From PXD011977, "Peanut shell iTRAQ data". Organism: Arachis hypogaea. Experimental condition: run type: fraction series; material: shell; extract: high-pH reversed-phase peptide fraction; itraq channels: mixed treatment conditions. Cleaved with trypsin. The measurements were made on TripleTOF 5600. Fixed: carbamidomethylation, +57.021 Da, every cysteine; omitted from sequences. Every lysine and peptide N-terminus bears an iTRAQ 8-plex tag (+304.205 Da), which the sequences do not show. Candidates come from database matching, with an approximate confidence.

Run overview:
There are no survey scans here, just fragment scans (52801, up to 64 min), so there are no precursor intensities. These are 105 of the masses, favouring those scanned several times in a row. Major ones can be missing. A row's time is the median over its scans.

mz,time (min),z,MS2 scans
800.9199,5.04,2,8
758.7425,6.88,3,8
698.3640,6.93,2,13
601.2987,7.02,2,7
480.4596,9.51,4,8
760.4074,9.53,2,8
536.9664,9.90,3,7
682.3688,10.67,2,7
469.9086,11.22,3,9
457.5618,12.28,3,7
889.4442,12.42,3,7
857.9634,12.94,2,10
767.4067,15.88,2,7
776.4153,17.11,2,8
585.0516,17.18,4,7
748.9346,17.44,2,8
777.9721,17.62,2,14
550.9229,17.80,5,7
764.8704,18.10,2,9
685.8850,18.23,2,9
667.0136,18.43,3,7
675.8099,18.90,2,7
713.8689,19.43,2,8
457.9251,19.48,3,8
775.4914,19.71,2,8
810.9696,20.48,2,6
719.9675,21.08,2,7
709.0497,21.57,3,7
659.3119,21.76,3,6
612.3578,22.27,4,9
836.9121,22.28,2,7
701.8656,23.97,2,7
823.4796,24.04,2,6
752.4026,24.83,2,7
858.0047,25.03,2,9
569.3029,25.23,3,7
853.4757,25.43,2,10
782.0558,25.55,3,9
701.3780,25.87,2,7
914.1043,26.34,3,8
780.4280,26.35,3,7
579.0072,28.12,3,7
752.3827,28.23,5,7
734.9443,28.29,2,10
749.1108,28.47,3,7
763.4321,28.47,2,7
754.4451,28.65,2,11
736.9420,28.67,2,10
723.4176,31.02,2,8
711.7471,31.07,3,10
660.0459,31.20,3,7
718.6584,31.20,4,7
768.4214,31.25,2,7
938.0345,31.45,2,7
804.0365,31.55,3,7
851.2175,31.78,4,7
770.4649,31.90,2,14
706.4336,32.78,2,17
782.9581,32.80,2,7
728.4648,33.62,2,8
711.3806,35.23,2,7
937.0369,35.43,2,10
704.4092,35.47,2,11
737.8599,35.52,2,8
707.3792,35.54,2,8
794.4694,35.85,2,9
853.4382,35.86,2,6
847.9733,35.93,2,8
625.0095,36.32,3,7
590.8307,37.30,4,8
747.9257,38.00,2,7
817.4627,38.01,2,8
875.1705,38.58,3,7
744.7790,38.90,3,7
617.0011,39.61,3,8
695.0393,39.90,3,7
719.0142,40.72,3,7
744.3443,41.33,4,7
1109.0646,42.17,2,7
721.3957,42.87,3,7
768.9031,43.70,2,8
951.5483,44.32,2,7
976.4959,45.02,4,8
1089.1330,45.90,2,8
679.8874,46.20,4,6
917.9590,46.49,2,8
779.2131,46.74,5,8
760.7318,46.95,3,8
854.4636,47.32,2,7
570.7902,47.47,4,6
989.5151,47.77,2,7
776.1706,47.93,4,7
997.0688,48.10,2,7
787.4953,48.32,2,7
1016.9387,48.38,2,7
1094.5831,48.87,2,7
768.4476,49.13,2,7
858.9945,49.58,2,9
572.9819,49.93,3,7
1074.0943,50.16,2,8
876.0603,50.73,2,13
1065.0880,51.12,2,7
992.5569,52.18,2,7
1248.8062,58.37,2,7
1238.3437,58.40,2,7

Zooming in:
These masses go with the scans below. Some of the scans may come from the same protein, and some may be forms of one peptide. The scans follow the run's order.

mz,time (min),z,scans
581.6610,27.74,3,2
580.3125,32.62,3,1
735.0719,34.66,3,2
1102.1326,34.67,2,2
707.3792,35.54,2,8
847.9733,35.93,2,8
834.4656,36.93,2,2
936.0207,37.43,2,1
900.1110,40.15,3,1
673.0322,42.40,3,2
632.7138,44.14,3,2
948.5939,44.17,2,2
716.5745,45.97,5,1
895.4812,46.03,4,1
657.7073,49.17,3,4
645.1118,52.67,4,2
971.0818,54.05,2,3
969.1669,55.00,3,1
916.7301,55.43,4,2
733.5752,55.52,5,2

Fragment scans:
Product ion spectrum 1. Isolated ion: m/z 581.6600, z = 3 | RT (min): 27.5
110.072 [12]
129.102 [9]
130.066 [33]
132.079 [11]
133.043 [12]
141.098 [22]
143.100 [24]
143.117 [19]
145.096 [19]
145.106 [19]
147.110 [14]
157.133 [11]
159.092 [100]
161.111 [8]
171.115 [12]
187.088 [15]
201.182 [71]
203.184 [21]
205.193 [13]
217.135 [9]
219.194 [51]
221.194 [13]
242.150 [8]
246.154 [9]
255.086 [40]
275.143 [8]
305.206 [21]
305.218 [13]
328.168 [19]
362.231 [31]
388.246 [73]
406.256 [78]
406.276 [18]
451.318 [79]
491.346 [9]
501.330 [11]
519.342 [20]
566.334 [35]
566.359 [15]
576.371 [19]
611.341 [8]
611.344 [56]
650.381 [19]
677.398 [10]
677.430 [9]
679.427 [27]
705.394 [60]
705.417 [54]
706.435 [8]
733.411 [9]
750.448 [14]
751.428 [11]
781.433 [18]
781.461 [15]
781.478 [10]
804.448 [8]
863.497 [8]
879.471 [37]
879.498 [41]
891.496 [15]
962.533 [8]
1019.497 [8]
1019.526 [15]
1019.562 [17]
Shortlist:
- TLGEWAGLCK: near certain, 99%
Peak assignments: 159.092: Imm-W, 451.318: y1, 406.256: b1, 611.344: y2, 705.417: b4, 519.342: b2, 576.371: b3, 1019.562: b7, 781.461: y4, 891.496: b5, 133.043: Imm-C(cam), 501.330: b2-H2O, 491.346: a2, 962.533: b6, 242.150: internal AGL, 863.497: a5

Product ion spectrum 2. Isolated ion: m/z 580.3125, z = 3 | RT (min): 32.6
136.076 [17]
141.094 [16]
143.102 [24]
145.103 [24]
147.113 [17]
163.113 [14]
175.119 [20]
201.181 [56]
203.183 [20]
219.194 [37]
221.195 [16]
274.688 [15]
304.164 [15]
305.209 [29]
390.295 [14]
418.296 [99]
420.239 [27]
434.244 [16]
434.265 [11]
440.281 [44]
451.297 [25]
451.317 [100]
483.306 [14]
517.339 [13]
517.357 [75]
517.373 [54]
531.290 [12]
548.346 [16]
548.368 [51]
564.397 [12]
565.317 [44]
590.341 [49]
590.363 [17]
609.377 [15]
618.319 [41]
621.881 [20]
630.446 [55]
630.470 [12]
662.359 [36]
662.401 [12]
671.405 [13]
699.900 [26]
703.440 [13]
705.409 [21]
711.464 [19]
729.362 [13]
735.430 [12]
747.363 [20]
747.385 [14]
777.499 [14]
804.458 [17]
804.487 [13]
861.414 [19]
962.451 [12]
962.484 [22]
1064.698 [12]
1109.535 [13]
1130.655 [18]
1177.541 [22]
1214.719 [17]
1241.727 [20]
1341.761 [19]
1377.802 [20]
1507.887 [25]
Shortlist:
- LVIFTNESNIER: near certain, 99%
Peak assignments: 418.296: b1, 630.446: b3, 517.373: b2, 618.319: y5, 175.119: y1, 747.363: y6, 861.414: y7, 304.164: y2, 390.295: a1, 729.362: y6-H2O, 1109.535: y9, 962.451: y8, 531.290: y4

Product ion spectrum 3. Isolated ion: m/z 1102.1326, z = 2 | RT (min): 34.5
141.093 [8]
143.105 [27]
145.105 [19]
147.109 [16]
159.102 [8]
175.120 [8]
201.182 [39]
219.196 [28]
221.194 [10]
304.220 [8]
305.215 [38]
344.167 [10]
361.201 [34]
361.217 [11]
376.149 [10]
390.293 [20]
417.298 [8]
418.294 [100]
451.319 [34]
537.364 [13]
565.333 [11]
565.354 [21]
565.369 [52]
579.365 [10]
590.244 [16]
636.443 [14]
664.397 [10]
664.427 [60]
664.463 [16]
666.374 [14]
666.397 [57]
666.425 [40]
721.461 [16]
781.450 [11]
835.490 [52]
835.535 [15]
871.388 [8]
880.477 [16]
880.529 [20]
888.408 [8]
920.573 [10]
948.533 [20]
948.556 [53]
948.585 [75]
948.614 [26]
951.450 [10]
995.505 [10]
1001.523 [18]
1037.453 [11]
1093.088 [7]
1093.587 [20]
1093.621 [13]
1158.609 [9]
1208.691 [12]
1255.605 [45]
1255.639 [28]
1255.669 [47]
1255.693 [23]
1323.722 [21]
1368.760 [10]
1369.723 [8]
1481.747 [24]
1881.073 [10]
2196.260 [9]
Shortlist:
- IFVGNLPYDVDSQK: near certain, 99%
Peak assignments: 418.294: b1, 948.585: b6, 664.427: b3, 666.397: y3, 835.490: b5, 565.369: b2, 451.319: y1, 1255.639: y8, 1323.722: b9, 1093.587: precursor-NH3++, 721.461: b4, 590.244: internal PYDVD, 636.443: a3, 537.364: a2, 1208.691: b8, 781.450: y4, 376.149: internal PYD, 1158.609: y7, 1093.088: precursor-H2O++

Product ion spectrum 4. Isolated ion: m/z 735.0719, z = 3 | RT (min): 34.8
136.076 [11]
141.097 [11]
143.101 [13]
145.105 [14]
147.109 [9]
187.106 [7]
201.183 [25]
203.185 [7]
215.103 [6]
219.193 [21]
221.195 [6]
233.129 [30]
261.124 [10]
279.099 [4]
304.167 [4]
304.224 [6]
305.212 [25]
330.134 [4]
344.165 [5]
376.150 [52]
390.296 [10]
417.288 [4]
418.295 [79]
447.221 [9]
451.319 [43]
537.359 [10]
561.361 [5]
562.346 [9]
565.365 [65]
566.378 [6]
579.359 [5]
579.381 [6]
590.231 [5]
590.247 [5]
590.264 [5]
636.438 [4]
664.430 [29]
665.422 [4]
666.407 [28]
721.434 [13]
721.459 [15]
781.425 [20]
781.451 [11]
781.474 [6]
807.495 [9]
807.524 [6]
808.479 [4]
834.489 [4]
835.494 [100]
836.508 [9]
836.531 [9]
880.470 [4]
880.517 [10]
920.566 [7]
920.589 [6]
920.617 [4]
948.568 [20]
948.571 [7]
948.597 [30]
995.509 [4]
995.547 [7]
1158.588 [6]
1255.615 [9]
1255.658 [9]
The same neutral mass as scan 3, in a different charge state and at about the same time. Recurring here: scan 3's b3, b4, b5, b6, y1, y3, y7 and y8.
Shortlist:
- IFVGNLPYDVDSQK: near certain, 99%
Peak assignments: 835.494: b5, 418.295: b1, 565.365: b2, 376.150: internal PYD, 451.319: y1, 233.129: internal PY-CO, 664.430: b3, 666.407: y3, 305.212: tag ion, 781.425: y4, 721.459: b4, 136.076: Imm-Y, 880.517: y5, 261.124: internal PY, 390.296: a1, 1255.658: y8, 562.346: y2-NH3, 948.571: b6, 187.106: internal DV-CO, 995.547: y6, 215.103: internal DV, 1158.588: y7, 920.589: a6, 579.381: y2, 590.247: internal PYDVD, 279.099: internal YD, 304.167: internal FVG, 636.438: a3

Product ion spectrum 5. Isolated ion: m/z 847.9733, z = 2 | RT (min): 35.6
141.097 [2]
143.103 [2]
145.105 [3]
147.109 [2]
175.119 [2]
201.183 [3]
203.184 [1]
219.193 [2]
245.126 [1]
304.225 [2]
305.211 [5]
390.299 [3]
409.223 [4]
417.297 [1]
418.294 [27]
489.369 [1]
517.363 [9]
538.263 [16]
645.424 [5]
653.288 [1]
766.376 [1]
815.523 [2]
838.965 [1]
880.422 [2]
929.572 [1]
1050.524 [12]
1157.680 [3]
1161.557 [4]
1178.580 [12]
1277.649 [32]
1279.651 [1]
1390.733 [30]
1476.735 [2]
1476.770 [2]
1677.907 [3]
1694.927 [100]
Shortlist:
- IVQGLNIDEFSR: near certain, 99%
Peak assignments: 1277.649: y11, 418.294: b1, 538.263: y4, 1178.580: y10, 1050.524: y9, 517.363: b2, 305.211: tag ion, 645.424: b3, 1161.557: y10-NH3, 409.223: y3, 390.299: a1, 1157.680: b8, 175.119: y1, 880.422: y7, 815.523: b5, 653.288: y5, 929.572: b6, 766.376: y6, 245.126: y2-NH3, 838.965: precursor-H2O++, 489.369: a2

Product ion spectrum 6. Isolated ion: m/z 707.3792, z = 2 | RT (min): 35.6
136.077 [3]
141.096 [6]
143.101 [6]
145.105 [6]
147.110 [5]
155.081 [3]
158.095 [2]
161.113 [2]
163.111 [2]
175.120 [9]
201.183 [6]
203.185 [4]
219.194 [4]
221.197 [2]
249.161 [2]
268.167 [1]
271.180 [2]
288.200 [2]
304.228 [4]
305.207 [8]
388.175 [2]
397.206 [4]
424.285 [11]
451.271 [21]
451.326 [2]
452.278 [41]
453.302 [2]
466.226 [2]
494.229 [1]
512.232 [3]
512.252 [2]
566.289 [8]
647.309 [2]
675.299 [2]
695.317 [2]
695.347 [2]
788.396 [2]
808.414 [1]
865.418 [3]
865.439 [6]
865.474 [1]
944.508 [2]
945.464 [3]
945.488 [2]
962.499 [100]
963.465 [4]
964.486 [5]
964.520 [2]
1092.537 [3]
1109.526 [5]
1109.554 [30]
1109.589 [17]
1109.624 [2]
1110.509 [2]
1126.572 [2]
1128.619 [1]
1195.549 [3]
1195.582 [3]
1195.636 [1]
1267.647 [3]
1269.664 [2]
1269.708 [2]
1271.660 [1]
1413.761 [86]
Shortlist:
- FPGIEDYIR: near certain, 99%
Peak assignments: 962.499: y8, 1413.761: precursor, 452.278: b1, 451.271: y3, 424.285: a1, 175.120: y1, 566.289: y4, 865.439: y7, 397.206: internal PGIE, 136.077: Imm-Y, 512.232: internal PGIED, 945.464: y8-NH3, 155.081: internal PG, 271.180: y2-NH3, 695.347: y5, 158.095: y1-NH3, 675.299: internal PGIEDY, 945.488: b6-H2O, 288.200: y2, 1126.572: b7, 268.167: internal PGI, 808.414: y6

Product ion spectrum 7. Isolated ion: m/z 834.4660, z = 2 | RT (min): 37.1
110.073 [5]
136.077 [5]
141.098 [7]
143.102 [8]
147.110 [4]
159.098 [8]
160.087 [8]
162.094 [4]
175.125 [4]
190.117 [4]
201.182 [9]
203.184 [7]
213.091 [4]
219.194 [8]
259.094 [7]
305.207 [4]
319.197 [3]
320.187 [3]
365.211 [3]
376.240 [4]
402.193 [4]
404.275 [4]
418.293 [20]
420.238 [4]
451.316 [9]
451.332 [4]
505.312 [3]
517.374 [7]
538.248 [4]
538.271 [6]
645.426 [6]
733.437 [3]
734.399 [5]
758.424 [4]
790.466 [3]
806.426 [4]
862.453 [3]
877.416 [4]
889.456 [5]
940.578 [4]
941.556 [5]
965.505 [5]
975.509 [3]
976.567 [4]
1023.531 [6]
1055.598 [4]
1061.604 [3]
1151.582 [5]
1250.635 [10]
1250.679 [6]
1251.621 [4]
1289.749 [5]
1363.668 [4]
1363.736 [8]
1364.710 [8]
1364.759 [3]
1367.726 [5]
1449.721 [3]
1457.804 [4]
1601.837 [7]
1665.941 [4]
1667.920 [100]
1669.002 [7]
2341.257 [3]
Shortlist:
- IVQGLSIDEFSR: very likely, 90%
Peak assignments: 418.293: b1, 1250.635: y11, 517.374: b2, 538.271: y4, 645.426: b3, 1023.531: y9, 1151.582: y10

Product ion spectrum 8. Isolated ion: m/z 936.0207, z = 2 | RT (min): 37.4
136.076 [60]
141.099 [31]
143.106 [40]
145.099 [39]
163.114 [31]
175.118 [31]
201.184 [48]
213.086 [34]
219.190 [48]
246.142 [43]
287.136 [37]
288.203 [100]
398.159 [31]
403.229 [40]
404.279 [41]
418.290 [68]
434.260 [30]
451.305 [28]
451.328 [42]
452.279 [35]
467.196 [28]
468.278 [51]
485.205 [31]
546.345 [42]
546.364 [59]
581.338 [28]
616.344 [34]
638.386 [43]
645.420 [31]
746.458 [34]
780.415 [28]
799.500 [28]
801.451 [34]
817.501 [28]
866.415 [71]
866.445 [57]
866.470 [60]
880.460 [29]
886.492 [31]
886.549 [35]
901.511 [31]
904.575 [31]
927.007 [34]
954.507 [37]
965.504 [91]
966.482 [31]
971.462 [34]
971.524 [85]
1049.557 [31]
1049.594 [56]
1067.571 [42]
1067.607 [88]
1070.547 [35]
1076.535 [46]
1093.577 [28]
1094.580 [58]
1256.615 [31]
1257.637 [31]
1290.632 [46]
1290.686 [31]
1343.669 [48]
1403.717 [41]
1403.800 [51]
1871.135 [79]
Shortlist:
- YLGYVPALTADEVR: near certain, 99%
Peak assignments: 971.524: y9, 136.076: Imm-Y, 468.278: b1, 638.386: b3, 403.229: y3, 954.507: y9-NH3, 927.007: precursor-H2O++, 801.451: b4, 175.118: y1, 1290.686: y12

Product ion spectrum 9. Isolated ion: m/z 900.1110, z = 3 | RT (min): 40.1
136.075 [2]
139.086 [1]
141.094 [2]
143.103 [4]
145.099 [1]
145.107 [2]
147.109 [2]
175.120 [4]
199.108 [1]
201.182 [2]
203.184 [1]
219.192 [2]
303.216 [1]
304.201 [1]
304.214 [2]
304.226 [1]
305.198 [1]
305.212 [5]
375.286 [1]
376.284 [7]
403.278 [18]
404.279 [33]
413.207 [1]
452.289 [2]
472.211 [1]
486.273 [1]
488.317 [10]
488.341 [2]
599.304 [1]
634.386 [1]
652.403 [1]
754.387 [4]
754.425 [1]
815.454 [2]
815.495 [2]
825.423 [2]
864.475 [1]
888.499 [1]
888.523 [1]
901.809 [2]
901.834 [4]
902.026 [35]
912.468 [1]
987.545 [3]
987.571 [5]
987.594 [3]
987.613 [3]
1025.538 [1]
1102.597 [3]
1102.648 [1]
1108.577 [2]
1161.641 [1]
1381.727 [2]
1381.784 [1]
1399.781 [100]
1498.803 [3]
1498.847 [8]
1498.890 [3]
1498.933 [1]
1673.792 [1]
Shortlist:
- FSLYFM[Oxidation]GYENTAEAPGNPVDR: very likely, 90%
Peak assignments: 305.212: tag ion, 175.120: y1, 754.387: y7, 1102.597: b7-CH4SO, 815.454: b4, 136.075: Imm-Y, 452.289: b1, 825.423: y8, 1673.792: b11, 413.207: y8++, 486.273: y4, 652.403: b3, 634.386: b3-H2O

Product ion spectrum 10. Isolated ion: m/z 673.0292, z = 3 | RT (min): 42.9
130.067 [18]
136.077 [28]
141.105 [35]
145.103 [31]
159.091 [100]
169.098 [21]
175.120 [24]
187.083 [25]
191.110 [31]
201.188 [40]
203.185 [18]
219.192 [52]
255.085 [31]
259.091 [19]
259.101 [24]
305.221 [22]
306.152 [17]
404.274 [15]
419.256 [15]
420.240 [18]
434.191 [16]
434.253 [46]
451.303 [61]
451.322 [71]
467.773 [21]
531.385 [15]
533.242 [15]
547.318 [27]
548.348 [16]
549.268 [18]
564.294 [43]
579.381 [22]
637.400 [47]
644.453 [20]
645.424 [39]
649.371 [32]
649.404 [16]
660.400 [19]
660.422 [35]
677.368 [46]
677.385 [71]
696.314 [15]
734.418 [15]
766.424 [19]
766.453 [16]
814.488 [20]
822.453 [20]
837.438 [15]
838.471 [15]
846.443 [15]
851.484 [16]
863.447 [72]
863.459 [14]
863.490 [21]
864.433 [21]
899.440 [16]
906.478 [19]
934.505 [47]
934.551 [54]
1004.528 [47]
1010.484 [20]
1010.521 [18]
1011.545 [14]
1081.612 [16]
Shortlist:
- DSGLWFAPAEWK selected as M+2: near certain, 99%
Peak assignments: 159.091: Imm-W, 677.385: b4, 451.322: y1, 637.400: y2, 564.294: b3, 467.773: y5++, 1010.521: b6, 420.240: b1, 766.453: y3, 863.459: b5

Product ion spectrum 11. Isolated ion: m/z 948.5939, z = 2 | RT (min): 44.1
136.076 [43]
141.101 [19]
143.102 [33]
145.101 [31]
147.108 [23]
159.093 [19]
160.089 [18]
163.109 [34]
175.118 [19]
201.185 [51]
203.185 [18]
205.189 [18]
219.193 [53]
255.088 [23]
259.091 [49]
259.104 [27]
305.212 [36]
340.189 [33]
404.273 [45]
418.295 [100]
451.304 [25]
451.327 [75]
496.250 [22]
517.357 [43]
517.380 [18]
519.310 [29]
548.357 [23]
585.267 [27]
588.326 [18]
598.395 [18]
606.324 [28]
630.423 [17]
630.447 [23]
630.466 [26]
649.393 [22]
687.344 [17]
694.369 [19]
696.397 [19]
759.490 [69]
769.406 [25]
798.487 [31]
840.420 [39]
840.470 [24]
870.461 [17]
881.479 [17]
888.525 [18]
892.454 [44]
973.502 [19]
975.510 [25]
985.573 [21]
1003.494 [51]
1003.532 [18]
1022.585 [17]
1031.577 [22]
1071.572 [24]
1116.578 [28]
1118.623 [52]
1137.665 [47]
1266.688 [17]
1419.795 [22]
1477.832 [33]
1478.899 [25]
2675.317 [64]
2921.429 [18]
Shortlist:
- IVIEPEILSFK: near certain, 99%
Peak assignments: 418.295: b1, 451.327: y1, 759.490: b4, 1137.665: y7, 517.357: b2, 305.212: tag ion, 1478.899: y10, 630.447: b3, 985.573: b6, 598.395: y2

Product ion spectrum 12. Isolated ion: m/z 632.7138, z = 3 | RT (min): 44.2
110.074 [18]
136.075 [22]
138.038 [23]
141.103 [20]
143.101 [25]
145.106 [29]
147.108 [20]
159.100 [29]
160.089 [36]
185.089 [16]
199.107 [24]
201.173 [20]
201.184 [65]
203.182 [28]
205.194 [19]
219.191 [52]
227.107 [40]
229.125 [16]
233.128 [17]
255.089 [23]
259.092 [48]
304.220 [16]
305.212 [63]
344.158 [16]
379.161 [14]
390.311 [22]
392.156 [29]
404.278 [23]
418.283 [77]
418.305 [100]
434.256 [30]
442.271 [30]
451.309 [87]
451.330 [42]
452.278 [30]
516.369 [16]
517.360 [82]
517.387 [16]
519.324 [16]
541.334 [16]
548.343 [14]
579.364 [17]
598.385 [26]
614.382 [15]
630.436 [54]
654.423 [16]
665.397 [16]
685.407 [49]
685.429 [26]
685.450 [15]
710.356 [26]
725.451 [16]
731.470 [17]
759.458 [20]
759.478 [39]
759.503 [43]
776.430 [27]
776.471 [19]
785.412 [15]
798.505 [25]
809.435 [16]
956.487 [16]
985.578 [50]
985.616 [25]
The same neutral mass as scan 11, in a different charge state and at about the same time. Shared peaks include that scan's b2, b4, b6 and y2.
Shortlist:
- IVIEPEILSFK: very likely, 90%
Peak assignments: 517.360: b2, 305.212: tag ion, 985.578: b6, 759.503: b4, 685.429: y3, 598.385: y2, 798.505: y4

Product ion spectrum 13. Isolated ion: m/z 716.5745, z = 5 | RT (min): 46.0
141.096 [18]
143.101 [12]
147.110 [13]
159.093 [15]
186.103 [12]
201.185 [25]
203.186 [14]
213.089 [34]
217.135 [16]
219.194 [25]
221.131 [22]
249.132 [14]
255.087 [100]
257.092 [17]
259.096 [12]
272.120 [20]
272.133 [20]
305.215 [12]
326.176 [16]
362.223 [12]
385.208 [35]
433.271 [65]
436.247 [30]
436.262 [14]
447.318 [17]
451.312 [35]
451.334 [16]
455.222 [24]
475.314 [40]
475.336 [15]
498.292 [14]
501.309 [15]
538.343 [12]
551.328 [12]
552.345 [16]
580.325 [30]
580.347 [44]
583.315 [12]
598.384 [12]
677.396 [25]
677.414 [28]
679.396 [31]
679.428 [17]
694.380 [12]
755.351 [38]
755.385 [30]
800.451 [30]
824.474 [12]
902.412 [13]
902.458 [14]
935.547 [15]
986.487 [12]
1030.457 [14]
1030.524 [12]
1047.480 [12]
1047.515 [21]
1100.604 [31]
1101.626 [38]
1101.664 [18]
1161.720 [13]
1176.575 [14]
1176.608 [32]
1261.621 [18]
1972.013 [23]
Shortlist:
- QFVPDLEITFIPEGSHFVHEQFPEK: very likely, 90%
Peak assignments: 433.271: b1, 580.347: b2, 451.312: y1, 679.396: b3, 677.414: y3, 1972.013: y14, 552.345: a2, 824.474: y4, 986.487: y14++

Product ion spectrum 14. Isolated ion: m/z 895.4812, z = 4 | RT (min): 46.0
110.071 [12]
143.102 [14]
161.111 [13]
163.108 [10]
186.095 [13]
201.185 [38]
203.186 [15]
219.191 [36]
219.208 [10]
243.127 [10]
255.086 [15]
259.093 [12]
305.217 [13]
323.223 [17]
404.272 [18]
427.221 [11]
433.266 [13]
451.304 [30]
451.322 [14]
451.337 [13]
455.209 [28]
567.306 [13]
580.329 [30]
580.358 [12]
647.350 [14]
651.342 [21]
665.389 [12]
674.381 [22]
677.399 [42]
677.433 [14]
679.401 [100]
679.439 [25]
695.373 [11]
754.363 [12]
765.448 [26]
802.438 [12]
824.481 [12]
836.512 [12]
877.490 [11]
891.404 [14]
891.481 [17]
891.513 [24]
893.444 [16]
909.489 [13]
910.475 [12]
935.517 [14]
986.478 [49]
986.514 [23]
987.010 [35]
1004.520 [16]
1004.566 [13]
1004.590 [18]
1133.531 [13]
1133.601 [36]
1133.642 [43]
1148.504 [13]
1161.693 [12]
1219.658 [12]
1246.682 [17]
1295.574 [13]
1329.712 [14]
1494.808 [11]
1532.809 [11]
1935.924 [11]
The same neutral mass as scan 13, at another charge and at about the same time. Recurring here: that scan's b1, b3, y1, y3 and y4.
Shortlist:
- QFVPDLEITFIPEGSHFVHEQFPEK: near certain, 99%
Peak assignments: 679.401: b3, 677.399: y3, 1133.601: b7, 987.010: y14++ 13C, 580.329: b2, 455.209: internal PDLE, 986.514: y14++, 891.481: b5, 1246.682: b8, 1329.712: b9-H2O, 935.517: y5-NH3, 451.322: y1, 1004.566: b6, 433.266: b1, 824.481: y4, 580.358: y2, 110.071: Imm-H, 1494.808: b10

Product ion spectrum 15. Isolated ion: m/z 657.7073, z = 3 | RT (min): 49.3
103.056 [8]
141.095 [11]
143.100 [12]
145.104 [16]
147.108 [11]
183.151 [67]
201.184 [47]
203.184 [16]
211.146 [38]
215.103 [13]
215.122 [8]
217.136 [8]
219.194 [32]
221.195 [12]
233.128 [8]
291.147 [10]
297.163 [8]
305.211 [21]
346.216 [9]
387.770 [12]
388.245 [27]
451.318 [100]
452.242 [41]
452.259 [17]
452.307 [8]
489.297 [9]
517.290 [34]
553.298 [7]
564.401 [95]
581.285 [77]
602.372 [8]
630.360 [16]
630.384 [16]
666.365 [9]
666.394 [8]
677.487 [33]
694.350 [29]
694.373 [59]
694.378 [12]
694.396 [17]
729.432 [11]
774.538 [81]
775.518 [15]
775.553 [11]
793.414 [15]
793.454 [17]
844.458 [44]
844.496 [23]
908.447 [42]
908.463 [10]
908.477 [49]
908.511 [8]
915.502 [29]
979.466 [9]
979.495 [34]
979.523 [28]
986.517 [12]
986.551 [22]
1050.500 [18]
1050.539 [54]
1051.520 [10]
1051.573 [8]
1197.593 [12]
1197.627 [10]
Shortlist:
- M[Oxidation]ELVDAAFPLLK: near certain, 99%
Peak assignments: 451.318: y1, 564.401: y2, 774.538: y4, 581.285: b2, 694.373: b3, 1050.539: b7, 908.477: b5, 452.242: b1, 979.495: b6, 517.290: b2-CH4SO, 677.487: y3, 915.502: b6-CH4SO, 986.551: b7-CH4SO, 305.211: tag ion, 793.454: b4, 630.384: y9-H2O++, 215.103: internal VD, 387.770: y4++, 1197.627: b8, 553.298: a2

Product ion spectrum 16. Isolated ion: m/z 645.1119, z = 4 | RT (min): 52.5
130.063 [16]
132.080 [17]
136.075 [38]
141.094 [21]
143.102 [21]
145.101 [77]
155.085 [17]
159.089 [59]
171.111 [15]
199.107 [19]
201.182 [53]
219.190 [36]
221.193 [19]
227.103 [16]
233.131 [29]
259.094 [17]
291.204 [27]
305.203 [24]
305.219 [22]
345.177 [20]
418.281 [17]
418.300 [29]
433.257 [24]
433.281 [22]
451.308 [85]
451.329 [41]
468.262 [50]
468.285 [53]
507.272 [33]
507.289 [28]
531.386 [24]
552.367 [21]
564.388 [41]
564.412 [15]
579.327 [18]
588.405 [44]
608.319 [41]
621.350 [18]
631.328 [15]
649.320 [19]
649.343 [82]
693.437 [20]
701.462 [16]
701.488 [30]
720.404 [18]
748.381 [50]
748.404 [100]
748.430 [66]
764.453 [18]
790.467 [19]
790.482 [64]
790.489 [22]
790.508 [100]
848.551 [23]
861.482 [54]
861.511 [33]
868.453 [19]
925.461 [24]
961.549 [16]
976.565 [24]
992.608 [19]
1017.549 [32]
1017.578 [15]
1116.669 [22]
Shortlist:
- QSEVIVGVLDTGVWPELK: near certain, 99%
Peak assignments: 748.404: b4, 451.308: y1, 649.343: b3, 159.089: Imm-W, 861.482: b5, 564.388: y2, 976.565: y5, 790.489: y4, 1116.669: b8, 693.437: y3, 621.350: a3, 1017.578: b7, 631.328: b3-H2O

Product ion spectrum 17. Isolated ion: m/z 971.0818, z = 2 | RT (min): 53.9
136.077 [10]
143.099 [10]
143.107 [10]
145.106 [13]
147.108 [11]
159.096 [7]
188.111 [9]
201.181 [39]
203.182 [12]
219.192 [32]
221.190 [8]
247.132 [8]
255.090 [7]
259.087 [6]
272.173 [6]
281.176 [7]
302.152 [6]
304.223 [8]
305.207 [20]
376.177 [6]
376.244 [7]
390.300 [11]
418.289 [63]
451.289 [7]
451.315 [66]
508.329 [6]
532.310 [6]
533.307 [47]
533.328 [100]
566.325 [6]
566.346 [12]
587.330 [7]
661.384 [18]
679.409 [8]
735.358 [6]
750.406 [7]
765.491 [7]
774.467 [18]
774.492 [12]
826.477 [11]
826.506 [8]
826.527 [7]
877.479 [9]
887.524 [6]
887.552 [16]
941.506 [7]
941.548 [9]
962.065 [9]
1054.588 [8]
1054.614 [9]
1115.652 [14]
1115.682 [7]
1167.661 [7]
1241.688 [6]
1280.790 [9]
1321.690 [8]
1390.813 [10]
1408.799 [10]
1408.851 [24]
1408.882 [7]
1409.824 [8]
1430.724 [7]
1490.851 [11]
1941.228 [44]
Shortlist:
- IN[Deamidated]QLIIDFLDK: near certain, 98%
Peak assignments: 533.328: b2, 451.315: y1, 418.289: b1, 1408.851: y9, 774.467: b4, 661.384: b3, 887.552: b5, 1115.652: b7, 566.346: y2, 1490.851: b10, 390.300: a1, 1390.813: y9-H2O, 962.065: precursor-H2O++, 1280.790: y8, 1054.614: y6, 826.506: y4, 941.506: y5

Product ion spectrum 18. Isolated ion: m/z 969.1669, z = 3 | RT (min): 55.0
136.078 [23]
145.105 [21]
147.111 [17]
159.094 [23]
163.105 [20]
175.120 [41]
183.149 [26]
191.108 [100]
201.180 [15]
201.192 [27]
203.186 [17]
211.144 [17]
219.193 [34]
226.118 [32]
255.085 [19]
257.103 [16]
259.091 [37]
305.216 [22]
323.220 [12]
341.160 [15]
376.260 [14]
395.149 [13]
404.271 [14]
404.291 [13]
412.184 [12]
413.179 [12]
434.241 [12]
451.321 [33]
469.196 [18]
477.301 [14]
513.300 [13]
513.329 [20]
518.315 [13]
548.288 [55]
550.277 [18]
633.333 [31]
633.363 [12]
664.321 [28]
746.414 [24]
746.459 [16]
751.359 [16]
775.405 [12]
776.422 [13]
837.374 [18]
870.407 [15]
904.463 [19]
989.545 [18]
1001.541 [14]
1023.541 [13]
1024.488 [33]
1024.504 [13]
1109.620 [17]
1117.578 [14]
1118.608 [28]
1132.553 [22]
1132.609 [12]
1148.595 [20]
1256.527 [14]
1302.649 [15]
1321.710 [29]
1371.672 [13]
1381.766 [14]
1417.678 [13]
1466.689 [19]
Shortlist:
- VNDLWGQPQFNGLDLEFDQPLR: very likely, 90%
Peak assignments: 175.120: y1, 159.094: Imm-W, 1132.553: y9, 904.463: y7, 989.545: b6, 1302.649: y11, 1117.578: b7, 518.315: b2, 633.363: b3, 775.405: y6

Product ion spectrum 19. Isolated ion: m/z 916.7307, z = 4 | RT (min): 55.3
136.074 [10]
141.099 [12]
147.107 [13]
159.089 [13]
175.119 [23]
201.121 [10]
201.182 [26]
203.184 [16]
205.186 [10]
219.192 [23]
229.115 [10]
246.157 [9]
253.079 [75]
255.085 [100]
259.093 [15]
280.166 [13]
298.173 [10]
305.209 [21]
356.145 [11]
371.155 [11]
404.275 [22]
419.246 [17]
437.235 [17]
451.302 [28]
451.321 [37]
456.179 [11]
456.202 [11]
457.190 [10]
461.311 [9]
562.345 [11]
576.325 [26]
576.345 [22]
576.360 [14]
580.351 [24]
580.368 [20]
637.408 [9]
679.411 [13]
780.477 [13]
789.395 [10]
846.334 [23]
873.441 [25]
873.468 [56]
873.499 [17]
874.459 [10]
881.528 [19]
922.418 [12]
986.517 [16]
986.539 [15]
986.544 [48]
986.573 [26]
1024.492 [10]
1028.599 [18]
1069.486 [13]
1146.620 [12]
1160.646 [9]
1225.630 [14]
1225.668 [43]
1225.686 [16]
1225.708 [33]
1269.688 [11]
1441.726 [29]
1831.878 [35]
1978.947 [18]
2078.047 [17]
Shortlist:
- RDPAEIPWGDFGADFVVESSGVFTTVEK: near certain, 99%
Peak assignments: 873.468: b5, 986.544: b6, 451.321: y1, 1831.878: b14, 1441.726: b10, 576.345: b2, 580.368: y2, 881.528: y5, 1028.599: y6, 1978.947: b15, 2078.047: b16, 437.235: b5++, 780.477: y4, 159.089: Imm-W, 280.166: b2-NH3++, 562.345: y2-H2O, 1269.688: b8, 461.311: b1

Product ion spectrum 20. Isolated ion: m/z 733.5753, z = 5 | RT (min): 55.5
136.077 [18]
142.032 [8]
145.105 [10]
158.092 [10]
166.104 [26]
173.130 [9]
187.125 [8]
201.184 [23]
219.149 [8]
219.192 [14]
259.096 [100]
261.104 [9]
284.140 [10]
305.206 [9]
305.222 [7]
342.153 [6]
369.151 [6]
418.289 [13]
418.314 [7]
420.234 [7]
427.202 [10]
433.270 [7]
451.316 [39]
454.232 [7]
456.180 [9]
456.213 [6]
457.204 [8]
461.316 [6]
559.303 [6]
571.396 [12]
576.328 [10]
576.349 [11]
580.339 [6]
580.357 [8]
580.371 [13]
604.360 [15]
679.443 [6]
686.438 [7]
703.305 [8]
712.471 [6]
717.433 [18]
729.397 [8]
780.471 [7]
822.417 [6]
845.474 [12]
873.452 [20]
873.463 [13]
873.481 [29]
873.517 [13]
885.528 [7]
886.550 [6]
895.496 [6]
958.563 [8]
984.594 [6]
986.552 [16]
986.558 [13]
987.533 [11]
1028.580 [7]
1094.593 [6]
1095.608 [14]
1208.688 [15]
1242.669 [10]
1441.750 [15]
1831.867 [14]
Same neutral mass as scan 19, in a different charge state and at about the same time. The peaks in common include scan 19's b5, b6, b10, b14, y1, y2, y4 and y6.
Shortlist:
- RDPAEIPWGDFGADFVVESSGVFTTVEK: very likely, 90%
Peak assignments: 451.316: y1, 873.481: b5, 1441.750: b10, 1831.867: b14, 986.558: b6, 845.474: a5, 576.349: b2, 580.357: y2, 958.563: a6, 780.471: y4, 1028.580: y6, 461.316: b1, 559.303: b2-NH3

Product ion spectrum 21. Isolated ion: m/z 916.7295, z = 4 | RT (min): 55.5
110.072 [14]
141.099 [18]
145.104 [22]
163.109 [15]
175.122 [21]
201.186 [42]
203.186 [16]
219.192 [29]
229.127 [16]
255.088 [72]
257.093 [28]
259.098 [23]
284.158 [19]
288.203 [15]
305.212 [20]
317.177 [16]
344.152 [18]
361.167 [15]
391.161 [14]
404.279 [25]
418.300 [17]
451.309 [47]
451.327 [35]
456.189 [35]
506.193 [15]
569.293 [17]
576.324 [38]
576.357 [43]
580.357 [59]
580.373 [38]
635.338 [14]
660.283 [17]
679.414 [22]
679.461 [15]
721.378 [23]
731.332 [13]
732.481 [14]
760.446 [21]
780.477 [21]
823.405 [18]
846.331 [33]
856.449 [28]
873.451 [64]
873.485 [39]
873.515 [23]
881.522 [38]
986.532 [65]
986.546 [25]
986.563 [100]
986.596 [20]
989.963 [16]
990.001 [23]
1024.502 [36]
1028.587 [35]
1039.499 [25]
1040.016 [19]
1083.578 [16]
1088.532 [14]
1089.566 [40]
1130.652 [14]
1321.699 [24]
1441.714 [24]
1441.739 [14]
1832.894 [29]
The same precursor as scan 19 and at about the same time. The peaks in common include scan 19's b5, b6, b10, y2, y4, y5 and y6.
Shortlist:
- RDPAEIPWGDFGADFVVESSGVFTTVEK: very likely, 90%
Peak assignments: 986.563: b6, 580.357: y2, 873.485: b5, 881.522: y5, 456.189: internal PWGD, 1028.587: y6, 856.449: b5-NH3, 1039.499: b16++, 990.001: b15++, 721.378: b10++, 780.477: y4, 305.212: tag ion, 823.405: b12++, 635.338: b8++, 391.161: internal DFGA, 1441.739: b10

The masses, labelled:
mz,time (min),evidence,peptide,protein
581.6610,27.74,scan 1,TLGEWAGLCK,40S ribosomal protein S12 (A0A444XBV0)
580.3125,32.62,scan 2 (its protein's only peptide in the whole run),LVIFTNESNIER,PARP-type domain-containing protein (A0A445A3N7) (rests on one peptide)
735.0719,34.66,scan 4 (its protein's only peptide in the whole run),IFVGNLPYDVDSQK,galactinol--sucrose galactosyltransferase (A0A445AAQ5) (rests on one peptide)
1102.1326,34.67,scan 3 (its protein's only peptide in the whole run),IFVGNLPYDVDSQK,galactinol--sucrose galactosyltransferase (A0A445AAQ5) (rests on one peptide)
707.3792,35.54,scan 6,FPGIEDYIR,a variant or close relative of AB hydrolase-1 domain-containing protein (A0A445A5E1)
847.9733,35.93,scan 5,IVQGLNIDEFSR,a variant or close relative of malate dehydrogenase (A0A444XPX7)
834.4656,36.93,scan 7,IVQGLSIDEFSR,malate dehydrogenase (A0A444XPX7)
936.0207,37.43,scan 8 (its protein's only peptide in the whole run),YLGYVPALTADEVR,Aldehyde dehydrogenase domain-containing protein (A0A444ZF13) (rests on one peptide)
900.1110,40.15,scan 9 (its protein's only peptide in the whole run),FSLYFM[Oxidation]GYENTAEAPGNPVDR,Lactoylglutathione lyase (A0A445AAF6) (rests on one peptide)
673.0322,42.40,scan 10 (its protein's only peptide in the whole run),DSGLWFAPAEWK selected as M+2,"glucan endo-1,3-beta-D-glucosidase (A0A445B271) (rests on one peptide)"
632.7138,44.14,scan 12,IVIEPEILSFK,a variant or close relative of Subtilisin-like protease SBT1.7 (A0A445BUN6)
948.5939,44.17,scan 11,IVIEPEILSFK,a variant or close relative of Subtilisin-like protease SBT1.7 (A0A445BUN6)
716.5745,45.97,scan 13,QFVPDLEITFIPEGSHFVHEQFPEK,AB hydrolase-1 domain-containing protein (A0A445A5E1)
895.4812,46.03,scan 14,QFVPDLEITFIPEGSHFVHEQFPEK,AB hydrolase-1 domain-containing protein (A0A445A5E1)
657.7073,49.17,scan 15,M[Oxidation]ELVDAAFPLLK,malate dehydrogenase (A0A444XPX7)
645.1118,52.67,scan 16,QSEVIVGVLDTGVWPELK,Subtilisin-like protease SBT1.7 (A0A445BUN6)
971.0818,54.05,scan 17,IN[Deamidated]QLIIDFLDK,AB hydrolase-1 domain-containing protein (A0A445A5E1)
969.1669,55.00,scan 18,VNDLWGQPQFNGLDLEFDQPLR,FACT complex subunit (A0A444ZVS2)
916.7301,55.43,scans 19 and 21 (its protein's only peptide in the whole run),RDPAEIPWGDFGADFVVESSGVFTTVEK,Glyceraldehyde-3-phosphate dehydrogenase (A0A444Y0K0) (rests on one peptide)
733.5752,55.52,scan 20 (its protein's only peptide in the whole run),RDPAEIPWGDFGADFVVESSGVFTTVEK,Glyceraldehyde-3-phosphate dehydrogenase (A0A444Y0K0) (rests on one peptide)

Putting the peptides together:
- Scans 5, 7 and 15: 3 peptides of malate dehydrogenase (Ahy_B09g097821, A0A444XPX7) or of its close relatives.
- Scans 6, 13, 14 and 17: 3 peptides of AB hydrolase-1 domain-containing protein (Ahy_B03g066876, A0A445A5E1) or of its close relatives.
- Scans 11, 12 and 16: 2 peptides of Subtilisin-like protease SBT1.7 (Ahy_A08g038924, A0A445BUN6) or of its close relatives.